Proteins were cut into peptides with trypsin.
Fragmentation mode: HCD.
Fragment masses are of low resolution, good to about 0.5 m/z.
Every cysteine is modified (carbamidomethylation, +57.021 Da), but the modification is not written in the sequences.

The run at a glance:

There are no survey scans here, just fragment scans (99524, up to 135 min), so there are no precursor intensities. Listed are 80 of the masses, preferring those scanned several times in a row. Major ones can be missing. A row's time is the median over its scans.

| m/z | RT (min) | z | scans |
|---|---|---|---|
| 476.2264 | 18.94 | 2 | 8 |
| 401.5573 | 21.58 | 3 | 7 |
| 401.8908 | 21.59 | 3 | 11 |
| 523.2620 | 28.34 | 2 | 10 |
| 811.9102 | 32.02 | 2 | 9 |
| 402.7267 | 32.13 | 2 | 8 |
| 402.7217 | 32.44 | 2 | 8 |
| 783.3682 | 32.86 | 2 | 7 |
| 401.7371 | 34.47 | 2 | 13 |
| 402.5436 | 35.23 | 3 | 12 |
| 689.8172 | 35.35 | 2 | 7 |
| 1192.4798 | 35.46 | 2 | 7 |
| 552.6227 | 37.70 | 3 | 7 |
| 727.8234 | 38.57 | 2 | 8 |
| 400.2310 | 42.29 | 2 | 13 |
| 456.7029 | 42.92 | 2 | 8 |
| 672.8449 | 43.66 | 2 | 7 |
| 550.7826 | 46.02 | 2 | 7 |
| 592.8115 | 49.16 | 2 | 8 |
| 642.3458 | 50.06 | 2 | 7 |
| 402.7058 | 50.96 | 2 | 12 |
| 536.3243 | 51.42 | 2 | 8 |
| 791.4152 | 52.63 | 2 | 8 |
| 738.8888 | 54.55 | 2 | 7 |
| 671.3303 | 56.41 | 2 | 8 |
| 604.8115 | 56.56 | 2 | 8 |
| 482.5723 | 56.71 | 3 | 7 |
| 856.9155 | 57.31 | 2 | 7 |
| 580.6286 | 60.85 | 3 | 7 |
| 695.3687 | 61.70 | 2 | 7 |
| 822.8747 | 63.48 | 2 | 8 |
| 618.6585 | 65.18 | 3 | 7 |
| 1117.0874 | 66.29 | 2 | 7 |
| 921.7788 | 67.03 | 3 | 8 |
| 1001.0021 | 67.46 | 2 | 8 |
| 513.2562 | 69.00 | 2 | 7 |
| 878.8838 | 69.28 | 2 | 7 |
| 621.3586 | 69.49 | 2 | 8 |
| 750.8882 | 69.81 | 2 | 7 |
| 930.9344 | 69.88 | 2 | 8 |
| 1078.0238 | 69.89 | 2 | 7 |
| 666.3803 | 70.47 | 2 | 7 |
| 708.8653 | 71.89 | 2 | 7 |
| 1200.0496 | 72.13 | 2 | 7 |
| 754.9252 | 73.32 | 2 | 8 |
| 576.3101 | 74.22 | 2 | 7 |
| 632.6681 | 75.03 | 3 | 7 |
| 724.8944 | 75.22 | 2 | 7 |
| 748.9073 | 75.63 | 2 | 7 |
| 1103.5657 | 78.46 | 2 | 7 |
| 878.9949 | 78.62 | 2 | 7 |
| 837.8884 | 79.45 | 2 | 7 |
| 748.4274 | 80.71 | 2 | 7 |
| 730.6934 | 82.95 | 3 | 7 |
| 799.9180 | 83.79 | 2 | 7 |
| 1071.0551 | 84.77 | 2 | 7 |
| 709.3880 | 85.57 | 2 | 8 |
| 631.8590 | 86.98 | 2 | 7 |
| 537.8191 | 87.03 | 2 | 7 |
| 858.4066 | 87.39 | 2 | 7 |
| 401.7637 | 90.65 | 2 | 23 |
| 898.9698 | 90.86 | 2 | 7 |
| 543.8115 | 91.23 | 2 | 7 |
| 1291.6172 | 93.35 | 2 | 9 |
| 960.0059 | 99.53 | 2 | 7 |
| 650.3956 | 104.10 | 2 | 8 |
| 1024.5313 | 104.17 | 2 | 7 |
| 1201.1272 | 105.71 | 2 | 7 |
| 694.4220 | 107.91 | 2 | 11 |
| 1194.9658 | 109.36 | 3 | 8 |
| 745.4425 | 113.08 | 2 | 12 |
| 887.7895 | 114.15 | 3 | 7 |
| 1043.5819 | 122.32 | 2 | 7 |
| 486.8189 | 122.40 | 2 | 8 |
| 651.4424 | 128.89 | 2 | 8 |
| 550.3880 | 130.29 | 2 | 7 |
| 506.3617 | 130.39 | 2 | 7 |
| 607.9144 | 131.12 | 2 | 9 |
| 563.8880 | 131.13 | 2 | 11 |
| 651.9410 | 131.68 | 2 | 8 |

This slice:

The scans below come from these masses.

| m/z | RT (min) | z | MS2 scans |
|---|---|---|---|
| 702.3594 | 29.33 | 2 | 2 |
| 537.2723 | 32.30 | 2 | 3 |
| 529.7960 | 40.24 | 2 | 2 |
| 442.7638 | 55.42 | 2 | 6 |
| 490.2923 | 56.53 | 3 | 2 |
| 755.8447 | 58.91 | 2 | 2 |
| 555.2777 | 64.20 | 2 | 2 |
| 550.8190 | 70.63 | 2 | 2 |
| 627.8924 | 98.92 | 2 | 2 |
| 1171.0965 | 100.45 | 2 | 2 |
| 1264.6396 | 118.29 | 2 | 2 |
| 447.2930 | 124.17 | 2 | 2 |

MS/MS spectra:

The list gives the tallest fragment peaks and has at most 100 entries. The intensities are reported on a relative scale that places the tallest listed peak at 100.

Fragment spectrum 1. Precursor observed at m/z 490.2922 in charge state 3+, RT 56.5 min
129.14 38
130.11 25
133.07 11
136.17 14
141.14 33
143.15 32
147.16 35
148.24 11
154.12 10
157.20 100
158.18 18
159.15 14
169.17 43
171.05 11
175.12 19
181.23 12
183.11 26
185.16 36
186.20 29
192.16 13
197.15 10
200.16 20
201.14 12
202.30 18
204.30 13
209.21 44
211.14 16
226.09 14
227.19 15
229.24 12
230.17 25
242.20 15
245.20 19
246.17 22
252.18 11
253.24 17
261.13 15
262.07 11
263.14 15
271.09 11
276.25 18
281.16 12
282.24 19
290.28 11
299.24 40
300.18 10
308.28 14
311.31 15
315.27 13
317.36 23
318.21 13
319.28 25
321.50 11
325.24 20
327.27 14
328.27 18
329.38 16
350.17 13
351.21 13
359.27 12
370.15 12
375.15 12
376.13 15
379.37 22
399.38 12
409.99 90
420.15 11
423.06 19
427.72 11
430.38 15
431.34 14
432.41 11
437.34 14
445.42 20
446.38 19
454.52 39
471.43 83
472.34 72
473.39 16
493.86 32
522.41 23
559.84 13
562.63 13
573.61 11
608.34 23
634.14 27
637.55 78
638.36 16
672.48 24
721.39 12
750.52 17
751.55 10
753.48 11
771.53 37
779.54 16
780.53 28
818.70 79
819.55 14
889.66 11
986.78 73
Fragment ions: y1+ at 147.16, y2+ at 246.17, y3+ at 317.36, y5+ at 471.43, y6+ at 608.34, y8+ at 818.70, y8++ at 409.99, y9+ at 889.66, y9++ at 445.42, y10+ at 986.78, y10++ at 493.86, b2+ at 185.16, y1-H2O+ at 129.14, y3-H2O+ at 299.24, a2+ at 157.20, y8+ isotope at 819.55
Potential peptides:
#1 AIQGLPAPLHPGAVK, high, 99%

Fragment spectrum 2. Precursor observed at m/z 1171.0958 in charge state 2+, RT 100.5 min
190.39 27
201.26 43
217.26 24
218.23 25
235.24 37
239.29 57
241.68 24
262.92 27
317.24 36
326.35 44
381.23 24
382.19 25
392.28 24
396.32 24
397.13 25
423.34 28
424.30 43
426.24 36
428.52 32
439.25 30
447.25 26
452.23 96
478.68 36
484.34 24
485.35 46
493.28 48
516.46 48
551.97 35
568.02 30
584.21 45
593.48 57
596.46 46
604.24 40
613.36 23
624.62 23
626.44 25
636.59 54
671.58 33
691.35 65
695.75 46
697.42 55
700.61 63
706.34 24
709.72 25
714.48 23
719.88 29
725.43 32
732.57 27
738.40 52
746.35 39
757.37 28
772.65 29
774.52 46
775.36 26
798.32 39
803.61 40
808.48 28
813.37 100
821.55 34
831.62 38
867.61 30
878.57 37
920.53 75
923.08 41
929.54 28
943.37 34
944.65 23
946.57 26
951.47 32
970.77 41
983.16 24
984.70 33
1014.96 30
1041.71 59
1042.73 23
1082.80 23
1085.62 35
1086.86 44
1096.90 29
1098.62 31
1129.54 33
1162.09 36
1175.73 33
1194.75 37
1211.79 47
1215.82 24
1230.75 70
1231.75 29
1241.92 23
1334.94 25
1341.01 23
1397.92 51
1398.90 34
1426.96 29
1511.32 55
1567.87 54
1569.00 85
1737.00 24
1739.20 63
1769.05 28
Fragment ions: y2+ at 218.23, y3+ at 381.23, y4+ at 452.23, y6+ at 636.59, y8+ at 878.57, y9+ at 1041.71, y11+ at 1211.79, y12+ at 1341.01, y13+ at 1397.92, y15+ at 1567.87, b6+ at 604.24, b8+ at 774.52, b9+ at 831.62, b10+ at 944.65, y7-H2O+ at 732.57, b8-NH3+ at 757.37, precursor-H2O++ at 1162.09, b8+ isotope at 775.36, y9+ isotope at 1042.73, y13+ isotope at 1398.90
Potential peptides:
#1 LGTGM[Oxidation]QGLGLGEVAYQNALAYAK, high, 99%

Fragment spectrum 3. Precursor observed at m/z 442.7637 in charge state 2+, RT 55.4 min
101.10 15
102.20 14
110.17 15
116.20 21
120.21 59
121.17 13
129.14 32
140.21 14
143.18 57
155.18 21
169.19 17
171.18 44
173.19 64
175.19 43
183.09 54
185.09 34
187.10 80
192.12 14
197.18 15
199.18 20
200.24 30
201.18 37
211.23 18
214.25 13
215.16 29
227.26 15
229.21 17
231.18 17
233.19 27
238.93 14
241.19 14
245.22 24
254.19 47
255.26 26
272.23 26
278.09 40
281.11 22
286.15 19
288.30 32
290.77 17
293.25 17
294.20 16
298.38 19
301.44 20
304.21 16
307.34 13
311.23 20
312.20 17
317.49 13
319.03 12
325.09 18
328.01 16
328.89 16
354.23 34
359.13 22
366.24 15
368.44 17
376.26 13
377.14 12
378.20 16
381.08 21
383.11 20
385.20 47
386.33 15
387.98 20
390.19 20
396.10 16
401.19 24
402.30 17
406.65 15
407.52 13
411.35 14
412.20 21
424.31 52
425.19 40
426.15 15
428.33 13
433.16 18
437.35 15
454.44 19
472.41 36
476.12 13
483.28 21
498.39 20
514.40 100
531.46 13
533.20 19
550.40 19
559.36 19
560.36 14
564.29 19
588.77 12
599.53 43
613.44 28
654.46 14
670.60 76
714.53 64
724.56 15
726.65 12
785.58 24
Fragment ions: y1+ at 175.19, y2+ at 288.30, y4+ at 498.39, y5+ at 599.53, y6+ at 670.60, b2+ at 215.16, b3+ at 286.15, b2-H2O+ at 197.18, a2+ at 187.10, y3+ or y7++ at 385.20
Potential peptides:
#1 DVATLPLR, fairly high, 90%

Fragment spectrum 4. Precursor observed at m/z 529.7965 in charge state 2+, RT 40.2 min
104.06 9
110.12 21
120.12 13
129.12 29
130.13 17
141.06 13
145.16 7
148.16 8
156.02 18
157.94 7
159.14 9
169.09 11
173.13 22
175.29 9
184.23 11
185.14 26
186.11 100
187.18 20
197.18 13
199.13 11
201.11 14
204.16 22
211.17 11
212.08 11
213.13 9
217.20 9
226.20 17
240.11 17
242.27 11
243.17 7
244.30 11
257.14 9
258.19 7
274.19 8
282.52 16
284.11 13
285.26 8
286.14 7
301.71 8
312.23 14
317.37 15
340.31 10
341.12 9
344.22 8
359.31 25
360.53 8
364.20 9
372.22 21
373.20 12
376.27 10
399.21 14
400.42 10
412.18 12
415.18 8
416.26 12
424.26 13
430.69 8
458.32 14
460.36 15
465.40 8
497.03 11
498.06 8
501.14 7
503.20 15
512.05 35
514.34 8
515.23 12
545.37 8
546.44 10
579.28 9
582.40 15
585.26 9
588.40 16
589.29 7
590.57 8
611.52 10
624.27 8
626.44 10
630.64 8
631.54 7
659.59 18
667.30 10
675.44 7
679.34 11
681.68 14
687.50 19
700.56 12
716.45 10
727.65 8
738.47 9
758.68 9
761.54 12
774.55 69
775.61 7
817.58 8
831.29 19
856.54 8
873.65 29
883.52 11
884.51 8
Fragment ions: y2+ at 204.16, y3+ at 317.37, y4+ at 416.26, y7+ at 687.50, y8+ at 774.55, y9+ at 873.65, b2+ at 186.11, b4+ at 372.22, y9-NH3+ at 856.54, b2-NH3+ at 169.09, a3+ at 257.14, y8+ isotope at 775.61
Potential peptides:
#1 ANVSDGVVIGK, high, 99%

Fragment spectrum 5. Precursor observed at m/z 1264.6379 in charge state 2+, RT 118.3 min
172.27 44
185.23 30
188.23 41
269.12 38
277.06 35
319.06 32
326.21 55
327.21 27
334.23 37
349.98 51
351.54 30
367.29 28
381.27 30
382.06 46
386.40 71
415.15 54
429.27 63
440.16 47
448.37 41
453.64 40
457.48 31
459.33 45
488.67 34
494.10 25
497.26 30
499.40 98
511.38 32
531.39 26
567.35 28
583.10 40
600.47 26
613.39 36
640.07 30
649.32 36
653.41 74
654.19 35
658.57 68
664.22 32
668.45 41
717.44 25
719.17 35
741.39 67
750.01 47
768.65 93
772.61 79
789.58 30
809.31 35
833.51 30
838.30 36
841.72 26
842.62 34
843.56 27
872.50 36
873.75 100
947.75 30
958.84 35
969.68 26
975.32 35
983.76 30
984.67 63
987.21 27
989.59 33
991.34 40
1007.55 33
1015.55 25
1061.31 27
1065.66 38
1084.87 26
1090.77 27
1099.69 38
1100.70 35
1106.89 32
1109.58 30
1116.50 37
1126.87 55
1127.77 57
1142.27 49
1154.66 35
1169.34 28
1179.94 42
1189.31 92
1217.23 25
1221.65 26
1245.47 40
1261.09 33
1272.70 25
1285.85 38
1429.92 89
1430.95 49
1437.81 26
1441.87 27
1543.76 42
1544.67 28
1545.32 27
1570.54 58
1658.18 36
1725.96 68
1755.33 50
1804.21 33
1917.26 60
Fragment ions: y3+ at 386.40, y4+ at 499.40, y7+ at 841.72, y10+ at 1126.87, y13+ at 1429.92, y16+ at 1804.21, y17+ at 1917.26, b7+ at 872.50, b9+ at 1099.69, b8-NH3+ at 969.68, b13-H2O+ at 1441.87, y13+ isotope at 1430.95
Potential peptides:
#1 DAYVYLFNLDSTGEVTQILPNR, fairly high, 90%

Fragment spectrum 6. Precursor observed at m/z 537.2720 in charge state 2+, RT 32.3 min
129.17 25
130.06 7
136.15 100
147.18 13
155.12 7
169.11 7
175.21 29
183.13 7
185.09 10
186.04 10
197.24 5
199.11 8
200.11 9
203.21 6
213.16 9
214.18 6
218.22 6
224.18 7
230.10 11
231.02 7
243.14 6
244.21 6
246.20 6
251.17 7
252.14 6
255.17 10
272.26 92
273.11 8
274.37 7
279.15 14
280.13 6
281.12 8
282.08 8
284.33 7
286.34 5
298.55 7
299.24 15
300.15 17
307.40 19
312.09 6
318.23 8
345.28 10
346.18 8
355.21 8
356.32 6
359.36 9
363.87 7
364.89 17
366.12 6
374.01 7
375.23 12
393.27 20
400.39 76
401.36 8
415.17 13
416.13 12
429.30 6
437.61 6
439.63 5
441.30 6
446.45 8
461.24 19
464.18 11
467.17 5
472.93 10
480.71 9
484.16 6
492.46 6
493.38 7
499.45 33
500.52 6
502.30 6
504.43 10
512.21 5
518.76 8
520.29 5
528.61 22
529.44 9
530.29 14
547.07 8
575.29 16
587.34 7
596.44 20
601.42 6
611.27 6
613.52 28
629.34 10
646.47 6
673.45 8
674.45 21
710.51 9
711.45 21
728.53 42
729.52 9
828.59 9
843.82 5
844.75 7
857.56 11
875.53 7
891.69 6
Fragment ions: y1+ at 175.21, y2+ at 272.26, y3+ at 400.39, y4+ at 499.45, y5+ at 613.52, y5++ at 307.40, y6+ at 728.53, y6++ at 364.89, b2+ at 183.13, b4+ at 461.24, b5+ at 575.29, b6+ at 674.45, y5-NH3+ at 596.44, y6-H2O+ at 710.51, y6-NH3+ at 711.45, a2+ at 155.12, a3+ at 318.23, precursor-H2O++ at 528.61, immonium Y at 136.15, y3+ isotope at 401.36, y4+ isotope at 500.52, y6+ isotope at 729.52
Potential peptides:
#1 [Gln->pyro-Glu]-QAYDNVKPR, high, 99%

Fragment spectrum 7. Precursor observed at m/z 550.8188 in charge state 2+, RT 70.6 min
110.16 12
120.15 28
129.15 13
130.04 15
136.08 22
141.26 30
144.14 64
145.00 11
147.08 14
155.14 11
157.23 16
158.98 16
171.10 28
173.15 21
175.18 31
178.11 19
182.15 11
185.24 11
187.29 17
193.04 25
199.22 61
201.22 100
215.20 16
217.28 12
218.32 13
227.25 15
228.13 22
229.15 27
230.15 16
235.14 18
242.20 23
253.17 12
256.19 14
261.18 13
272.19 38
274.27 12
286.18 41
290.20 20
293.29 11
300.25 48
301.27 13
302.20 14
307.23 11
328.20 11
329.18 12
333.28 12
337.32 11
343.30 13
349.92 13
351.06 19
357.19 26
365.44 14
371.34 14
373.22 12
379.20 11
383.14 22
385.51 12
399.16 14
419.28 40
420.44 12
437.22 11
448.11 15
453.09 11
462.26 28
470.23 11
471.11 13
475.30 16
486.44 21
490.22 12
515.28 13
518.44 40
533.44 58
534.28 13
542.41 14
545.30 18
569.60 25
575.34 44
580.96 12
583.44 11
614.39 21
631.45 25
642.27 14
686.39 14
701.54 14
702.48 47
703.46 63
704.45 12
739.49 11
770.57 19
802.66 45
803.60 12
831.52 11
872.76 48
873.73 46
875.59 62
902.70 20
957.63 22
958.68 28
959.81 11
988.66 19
Fragment ions: y1+ at 147.08, y4+ at 419.28, y5+ at 518.44, y6+ at 631.45, y7+ at 702.48, y9+ at 872.76, b2+ at 229.15, b3+ at 286.18, b5+ at 470.23, b6+ at 583.44, b8+ at 739.49, y1-H2O+ at 129.15, y6-NH3+ at 614.39, a2+ at 201.22, y4+ isotope at 420.44
Potential peptides:
#1 DIGLALVGQSK, high, 99%

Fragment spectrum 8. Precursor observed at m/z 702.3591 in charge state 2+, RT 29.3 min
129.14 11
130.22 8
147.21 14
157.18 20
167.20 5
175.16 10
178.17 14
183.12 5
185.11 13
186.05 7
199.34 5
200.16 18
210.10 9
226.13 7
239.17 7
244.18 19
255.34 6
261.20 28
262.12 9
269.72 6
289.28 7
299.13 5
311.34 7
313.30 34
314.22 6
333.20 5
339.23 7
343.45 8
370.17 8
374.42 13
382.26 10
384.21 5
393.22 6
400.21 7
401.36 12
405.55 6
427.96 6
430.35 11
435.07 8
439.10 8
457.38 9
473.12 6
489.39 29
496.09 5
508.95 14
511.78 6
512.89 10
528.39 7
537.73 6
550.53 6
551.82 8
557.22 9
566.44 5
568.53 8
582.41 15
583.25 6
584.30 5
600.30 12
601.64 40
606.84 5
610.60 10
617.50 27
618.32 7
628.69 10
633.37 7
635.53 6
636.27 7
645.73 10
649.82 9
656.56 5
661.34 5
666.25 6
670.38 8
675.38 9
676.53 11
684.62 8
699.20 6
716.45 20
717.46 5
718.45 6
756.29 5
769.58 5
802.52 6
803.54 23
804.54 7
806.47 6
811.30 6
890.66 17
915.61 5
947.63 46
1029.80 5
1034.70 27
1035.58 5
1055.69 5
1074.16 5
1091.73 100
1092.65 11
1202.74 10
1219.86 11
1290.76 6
Fragment ions: y1+ at 147.21, y2+ at 261.20, y3+ at 374.42, y4+ at 489.39, y5+ at 617.50, y6+ at 716.45, y7+ at 803.54, y8+ at 890.66, y9+ at 947.63, y10+ at 1034.70, y11+ at 1091.73, y12+ at 1219.86, y12++ at 610.60, y13+ at 1290.76, b2+ at 185.11, b3+ at 313.30, b5+ at 457.38, b10+ at 915.61, y1-H2O+ at 129.14, y2-NH3+ at 244.18, y12-NH3+ at 1202.74, b2-H2O+ at 167.20, b8-H2O+ at 670.38, b9-H2O+ at 769.58, a2+ at 157.18, b7+ or y12-H2O++ at 601.64, y5+ isotope at 618.32, y6+ isotope at 717.46, y7+ isotope at 804.54, y10+ isotope at 1035.58, y11+ isotope at 1092.65
Potential peptides:
#1 IAQGSGSSVQDINK, high, 99%

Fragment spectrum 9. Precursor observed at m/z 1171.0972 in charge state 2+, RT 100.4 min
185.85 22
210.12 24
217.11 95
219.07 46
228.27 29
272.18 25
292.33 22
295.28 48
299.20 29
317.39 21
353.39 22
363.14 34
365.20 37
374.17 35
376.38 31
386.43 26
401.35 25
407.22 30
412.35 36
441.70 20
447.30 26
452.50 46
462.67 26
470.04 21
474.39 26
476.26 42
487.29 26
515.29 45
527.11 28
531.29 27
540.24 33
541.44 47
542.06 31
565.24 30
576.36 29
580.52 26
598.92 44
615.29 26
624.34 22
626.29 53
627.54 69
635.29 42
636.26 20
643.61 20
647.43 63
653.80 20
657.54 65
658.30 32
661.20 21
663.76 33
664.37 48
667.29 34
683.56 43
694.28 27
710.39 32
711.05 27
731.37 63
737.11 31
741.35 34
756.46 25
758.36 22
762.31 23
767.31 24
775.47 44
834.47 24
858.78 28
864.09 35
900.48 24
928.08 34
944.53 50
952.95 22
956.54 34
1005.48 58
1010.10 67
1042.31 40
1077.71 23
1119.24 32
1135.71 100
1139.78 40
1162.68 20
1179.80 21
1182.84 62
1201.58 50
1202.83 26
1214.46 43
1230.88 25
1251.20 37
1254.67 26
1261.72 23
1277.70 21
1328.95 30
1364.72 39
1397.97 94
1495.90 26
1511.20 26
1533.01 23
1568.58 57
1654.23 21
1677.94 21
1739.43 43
The same precursor as scan 2 and at about the same time. Shared peaks include that scan's b10+, y4+ and y13+.
Fragment ions: y4+ at 452.50, y13+ at 1397.97, y14+ at 1511.20, b3+ at 272.18, b5+ at 476.26, b10+ at 944.53, b7-H2O+ at 643.61, b8-H2O+ at 756.46, a6+ at 576.36
Potential peptides:
#1 LGTGM[Oxidation]QGLGLGEVAYQNALAYAK, fairly high, 90%

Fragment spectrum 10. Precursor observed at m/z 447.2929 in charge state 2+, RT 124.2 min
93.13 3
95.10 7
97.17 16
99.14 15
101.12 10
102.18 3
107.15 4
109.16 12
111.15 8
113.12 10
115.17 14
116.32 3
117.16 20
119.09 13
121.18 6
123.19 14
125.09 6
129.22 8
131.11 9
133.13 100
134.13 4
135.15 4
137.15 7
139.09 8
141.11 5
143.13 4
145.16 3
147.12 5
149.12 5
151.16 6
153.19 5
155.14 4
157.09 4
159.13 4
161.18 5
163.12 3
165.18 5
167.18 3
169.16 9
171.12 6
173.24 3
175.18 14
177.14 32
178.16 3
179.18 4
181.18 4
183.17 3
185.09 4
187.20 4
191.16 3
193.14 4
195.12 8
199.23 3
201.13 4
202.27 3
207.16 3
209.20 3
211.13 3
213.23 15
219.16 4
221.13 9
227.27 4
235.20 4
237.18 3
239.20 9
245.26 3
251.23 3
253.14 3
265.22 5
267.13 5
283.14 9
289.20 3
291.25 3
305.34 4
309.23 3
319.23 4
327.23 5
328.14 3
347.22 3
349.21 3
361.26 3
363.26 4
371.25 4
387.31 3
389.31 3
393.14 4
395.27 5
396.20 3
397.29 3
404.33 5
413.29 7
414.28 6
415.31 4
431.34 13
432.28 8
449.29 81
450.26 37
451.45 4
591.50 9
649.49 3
Fragment ions: -
Potential peptides: unassigned

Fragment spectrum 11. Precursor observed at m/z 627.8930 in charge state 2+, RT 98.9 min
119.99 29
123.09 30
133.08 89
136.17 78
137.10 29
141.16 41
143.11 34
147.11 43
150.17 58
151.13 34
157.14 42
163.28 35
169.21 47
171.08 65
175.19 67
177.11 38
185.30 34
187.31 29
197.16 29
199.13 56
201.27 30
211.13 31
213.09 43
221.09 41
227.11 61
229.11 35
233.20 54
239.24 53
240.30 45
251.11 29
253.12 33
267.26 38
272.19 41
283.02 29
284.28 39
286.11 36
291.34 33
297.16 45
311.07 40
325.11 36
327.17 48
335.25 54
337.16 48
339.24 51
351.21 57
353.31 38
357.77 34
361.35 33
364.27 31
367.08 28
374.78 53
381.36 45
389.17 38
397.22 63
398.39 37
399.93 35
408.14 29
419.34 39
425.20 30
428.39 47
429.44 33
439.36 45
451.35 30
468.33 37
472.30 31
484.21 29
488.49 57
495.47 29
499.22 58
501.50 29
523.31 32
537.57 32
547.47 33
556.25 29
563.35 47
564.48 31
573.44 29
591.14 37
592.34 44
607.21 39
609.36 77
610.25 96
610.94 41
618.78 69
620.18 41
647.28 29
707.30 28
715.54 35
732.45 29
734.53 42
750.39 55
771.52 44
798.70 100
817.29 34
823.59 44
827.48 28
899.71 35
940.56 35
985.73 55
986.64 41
Fragment ions: y1+ at 147.11, y4+ at 389.17, y5+ at 488.49, y8+ at 827.48, y10+ at 985.73, b2+ at 171.08, b4+ at 327.17, b5+ at 428.39, a2+ at 143.11, precursor-H2O++ at 618.78, y10+ isotope at 986.64
Potential peptides:
#1 GLVGTLLLVGQGK, fairly high, 90%

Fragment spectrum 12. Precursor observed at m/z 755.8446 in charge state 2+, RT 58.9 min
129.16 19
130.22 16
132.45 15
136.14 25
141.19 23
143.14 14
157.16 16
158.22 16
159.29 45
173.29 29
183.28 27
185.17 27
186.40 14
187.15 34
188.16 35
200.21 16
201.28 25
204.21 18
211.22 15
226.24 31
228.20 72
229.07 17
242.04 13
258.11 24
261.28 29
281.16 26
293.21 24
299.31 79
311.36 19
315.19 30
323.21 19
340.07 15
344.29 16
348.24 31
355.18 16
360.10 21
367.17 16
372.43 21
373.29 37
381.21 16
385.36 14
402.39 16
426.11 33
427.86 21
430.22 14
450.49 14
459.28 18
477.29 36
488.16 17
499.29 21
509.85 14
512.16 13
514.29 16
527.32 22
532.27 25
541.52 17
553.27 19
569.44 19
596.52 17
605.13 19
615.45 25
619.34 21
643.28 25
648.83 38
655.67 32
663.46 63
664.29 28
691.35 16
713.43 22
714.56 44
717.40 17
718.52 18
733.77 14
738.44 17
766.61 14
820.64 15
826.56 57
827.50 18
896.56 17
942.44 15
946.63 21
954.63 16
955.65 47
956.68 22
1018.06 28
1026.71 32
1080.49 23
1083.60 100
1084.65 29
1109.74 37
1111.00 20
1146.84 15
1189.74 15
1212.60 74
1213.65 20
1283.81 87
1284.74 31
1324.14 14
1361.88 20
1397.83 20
Fragment ions: y2+ at 204.21, y3+ at 261.28, y4+ at 348.24, y5+ at 477.29, y6+ at 663.46, y7+ at 826.56, y8+ at 955.65, y9+ at 1026.71, y10+ at 1083.60, y11+ at 1212.60, y12+ at 1283.81, y13+ at 1397.83, b2+ at 228.20, b3+ at 299.31, y1-H2O+ at 129.16, b2-NH3+ at 211.22, b3-H2O+ at 281.16, a2+ at 200.21, immonium Y at 136.14, immonium W at 159.29, y6+ isotope at 664.29, y7+ isotope at 827.50, y8+ isotope at 956.68, y10+ isotope at 1084.65, y11+ isotope at 1213.65, y12+ isotope at 1284.74
Potential peptides:
#1 INAEGAEYWESGGK, high, 99%

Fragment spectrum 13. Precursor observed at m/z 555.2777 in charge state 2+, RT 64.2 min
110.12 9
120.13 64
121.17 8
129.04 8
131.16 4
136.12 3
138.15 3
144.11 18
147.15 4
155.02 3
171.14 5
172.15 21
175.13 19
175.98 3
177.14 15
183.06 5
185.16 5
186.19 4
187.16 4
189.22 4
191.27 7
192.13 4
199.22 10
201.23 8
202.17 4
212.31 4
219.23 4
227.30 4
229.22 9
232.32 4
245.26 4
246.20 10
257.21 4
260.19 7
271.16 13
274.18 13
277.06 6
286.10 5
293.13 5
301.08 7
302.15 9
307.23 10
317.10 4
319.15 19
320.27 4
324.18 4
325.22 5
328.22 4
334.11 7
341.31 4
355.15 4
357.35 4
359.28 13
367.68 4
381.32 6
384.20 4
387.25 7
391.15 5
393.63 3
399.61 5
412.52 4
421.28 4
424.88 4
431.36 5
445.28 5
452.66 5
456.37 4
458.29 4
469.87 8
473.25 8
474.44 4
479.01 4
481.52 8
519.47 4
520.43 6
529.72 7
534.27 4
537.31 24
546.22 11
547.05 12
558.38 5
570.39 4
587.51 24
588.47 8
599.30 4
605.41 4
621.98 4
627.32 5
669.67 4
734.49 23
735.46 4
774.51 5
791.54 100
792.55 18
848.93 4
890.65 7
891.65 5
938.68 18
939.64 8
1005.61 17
Fragment ions: y1+ at 175.13, y2+ at 246.20, y4+ at 473.25, y5+ at 587.51, y6+ at 734.49, y7+ at 791.54, y8+ at 938.68, y8++ at 469.87, b2+ at 172.15, b3+ at 319.15, y2-NH3+ at 229.22, y3-H2O+ at 341.31, y4-NH3+ at 456.37, y5-NH3+ at 570.39, y7-NH3+ at 774.51, b2-NH3+ at 155.02, b3-NH3+ at 302.15, a2+ at 144.11, y3+ or b4-NH3+ at 359.28, precursor-H2O++ at 546.22, immonium F at 120.13, y5+ isotope at 588.47, y6+ isotope at 735.46, y7+ isotope at 792.55, y8+ isotope at 939.64
Potential peptides:
#1 NGFGFNNLAR, high, 99%

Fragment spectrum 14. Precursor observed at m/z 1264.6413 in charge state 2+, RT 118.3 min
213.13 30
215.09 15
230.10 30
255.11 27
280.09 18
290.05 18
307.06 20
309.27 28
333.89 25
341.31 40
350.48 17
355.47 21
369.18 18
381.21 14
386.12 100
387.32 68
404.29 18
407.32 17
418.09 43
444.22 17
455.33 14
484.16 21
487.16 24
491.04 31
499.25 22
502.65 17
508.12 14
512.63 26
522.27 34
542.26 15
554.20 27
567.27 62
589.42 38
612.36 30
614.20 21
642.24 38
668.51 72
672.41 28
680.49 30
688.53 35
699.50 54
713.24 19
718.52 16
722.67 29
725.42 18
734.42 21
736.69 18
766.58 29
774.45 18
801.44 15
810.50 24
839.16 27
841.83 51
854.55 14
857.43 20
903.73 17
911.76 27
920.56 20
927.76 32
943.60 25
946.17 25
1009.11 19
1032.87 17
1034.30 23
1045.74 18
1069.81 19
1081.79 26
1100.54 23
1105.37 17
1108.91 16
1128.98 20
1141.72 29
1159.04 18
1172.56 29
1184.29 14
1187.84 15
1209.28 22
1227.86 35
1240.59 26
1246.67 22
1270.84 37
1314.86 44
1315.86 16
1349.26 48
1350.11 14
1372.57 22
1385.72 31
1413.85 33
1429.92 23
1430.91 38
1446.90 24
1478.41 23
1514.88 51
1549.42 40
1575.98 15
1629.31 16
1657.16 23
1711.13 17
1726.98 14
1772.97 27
Same precursor as scan 5 and at about the same time. Recurring here: scan 5's y3+, y4+, y7+ and y13+.
Fragment ions: y3+ at 386.12, y4+ at 499.25, y7+ at 841.83, y9+ at 1069.81, y11+ at 1227.86, y12+ at 1314.86, y13+ at 1429.92, y15+ at 1657.16, b3+ at 350.48, b5+ at 612.36, b6+ at 725.42, b7-H2O+ at 854.55, y12+ isotope at 1315.86
Potential peptides:
#1 DAYVYLFNLDSTGEVTQILPNR, fairly high, 90%

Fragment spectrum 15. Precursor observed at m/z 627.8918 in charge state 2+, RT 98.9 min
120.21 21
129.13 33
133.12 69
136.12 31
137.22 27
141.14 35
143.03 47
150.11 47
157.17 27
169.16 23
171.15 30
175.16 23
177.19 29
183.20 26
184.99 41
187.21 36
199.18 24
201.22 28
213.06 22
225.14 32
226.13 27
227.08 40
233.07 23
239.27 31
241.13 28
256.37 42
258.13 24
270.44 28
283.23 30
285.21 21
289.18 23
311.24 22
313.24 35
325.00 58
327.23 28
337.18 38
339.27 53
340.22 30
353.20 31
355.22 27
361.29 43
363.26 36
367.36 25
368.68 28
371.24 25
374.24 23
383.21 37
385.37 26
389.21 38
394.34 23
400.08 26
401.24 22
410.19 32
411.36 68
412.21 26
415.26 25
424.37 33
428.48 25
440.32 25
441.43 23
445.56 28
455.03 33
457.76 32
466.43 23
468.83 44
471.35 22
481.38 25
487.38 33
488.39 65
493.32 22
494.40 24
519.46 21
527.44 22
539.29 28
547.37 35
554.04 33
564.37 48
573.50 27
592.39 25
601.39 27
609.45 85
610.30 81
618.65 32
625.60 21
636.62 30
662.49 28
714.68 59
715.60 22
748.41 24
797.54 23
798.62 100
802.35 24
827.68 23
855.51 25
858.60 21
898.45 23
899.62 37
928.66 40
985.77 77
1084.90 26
Same precursor as scan 11 and at about the same time. Recurring here: scan 11's b2+, b4+, b5+, y4+, y5+, y8+ and y10+.
Fragment ions: y4+ at 389.21, y5+ at 488.39, y6+ at 601.39, y7+ at 714.68, y8+ at 827.68, y9+ at 928.66, y10+ at 985.77, y11+ at 1084.90, b2+ at 171.15, b3+ at 270.44, b4+ at 327.23, b5+ at 428.48, y1-H2O+ at 129.13, y4-H2O+ at 371.24, y5-NH3+ at 471.35, a2+ at 143.03, y7+ isotope at 715.60
Potential peptides:
#1 GLVGTLLLVGQGK, high, 99%

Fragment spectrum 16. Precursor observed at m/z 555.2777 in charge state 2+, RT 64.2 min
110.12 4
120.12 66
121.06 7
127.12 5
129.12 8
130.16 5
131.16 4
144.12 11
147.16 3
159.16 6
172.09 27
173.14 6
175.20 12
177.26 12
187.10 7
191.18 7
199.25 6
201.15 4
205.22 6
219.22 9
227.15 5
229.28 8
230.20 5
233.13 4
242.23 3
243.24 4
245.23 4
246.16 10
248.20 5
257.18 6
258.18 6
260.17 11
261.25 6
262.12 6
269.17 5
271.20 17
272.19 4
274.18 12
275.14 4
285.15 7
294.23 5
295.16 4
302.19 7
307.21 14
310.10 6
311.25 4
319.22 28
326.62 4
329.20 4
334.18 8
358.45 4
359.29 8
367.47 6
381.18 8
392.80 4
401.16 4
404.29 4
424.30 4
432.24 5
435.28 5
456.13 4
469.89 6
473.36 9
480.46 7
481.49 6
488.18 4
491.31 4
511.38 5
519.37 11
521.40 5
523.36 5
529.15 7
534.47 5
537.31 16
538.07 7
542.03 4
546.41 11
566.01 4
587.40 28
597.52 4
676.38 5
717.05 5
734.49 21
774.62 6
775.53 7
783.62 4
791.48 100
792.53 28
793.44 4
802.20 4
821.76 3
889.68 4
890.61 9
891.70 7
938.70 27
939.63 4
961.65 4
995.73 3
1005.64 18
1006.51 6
The same precursor as scan 13 and at about the same time. The peaks in common include scan 13's b3+, y1+, y2+, y4+, y5+, y6+, y7+ and y8+.
Fragment ions: y1+ at 175.20, y2+ at 246.16, y4+ at 473.36, y5+ at 587.40, y6+ at 734.49, y7+ at 791.48, y8+ at 938.70, b2+ at 172.09, b3+ at 319.22, b5+ at 523.36, b3-NH3+ at 302.19, a2+ at 144.12, precursor-H2O++ at 546.41, immonium F at 120.12, y7+ isotope at 792.53, y8+ isotope at 939.63
Potential peptides:
#1 NGFGFNNLAR, high, 99%

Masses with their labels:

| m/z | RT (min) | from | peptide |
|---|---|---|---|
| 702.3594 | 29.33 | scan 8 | IAQGSGSSVQDINK |
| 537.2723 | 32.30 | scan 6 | [Gln->pyro-Glu]-QAYDNVKPR |
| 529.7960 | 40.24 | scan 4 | ANVSDGVVIGK |
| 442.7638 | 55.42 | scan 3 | DVATLPLR |
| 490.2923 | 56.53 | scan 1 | AIQGLPAPLHPGAVK |
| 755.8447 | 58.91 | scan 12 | INAEGAEYWESGGK |
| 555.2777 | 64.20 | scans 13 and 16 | NGFGFNNLAR |
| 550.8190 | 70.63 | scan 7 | DIGLALVGQSK |
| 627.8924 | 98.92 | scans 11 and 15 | GLVGTLLLVGQGK |
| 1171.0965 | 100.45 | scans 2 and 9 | LGTGM[Oxidation]QGLGLGEVAYQNALAYAK |
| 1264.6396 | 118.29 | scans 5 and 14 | DAYVYLFNLDSTGEVTQILPNR |
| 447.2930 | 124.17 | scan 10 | no label |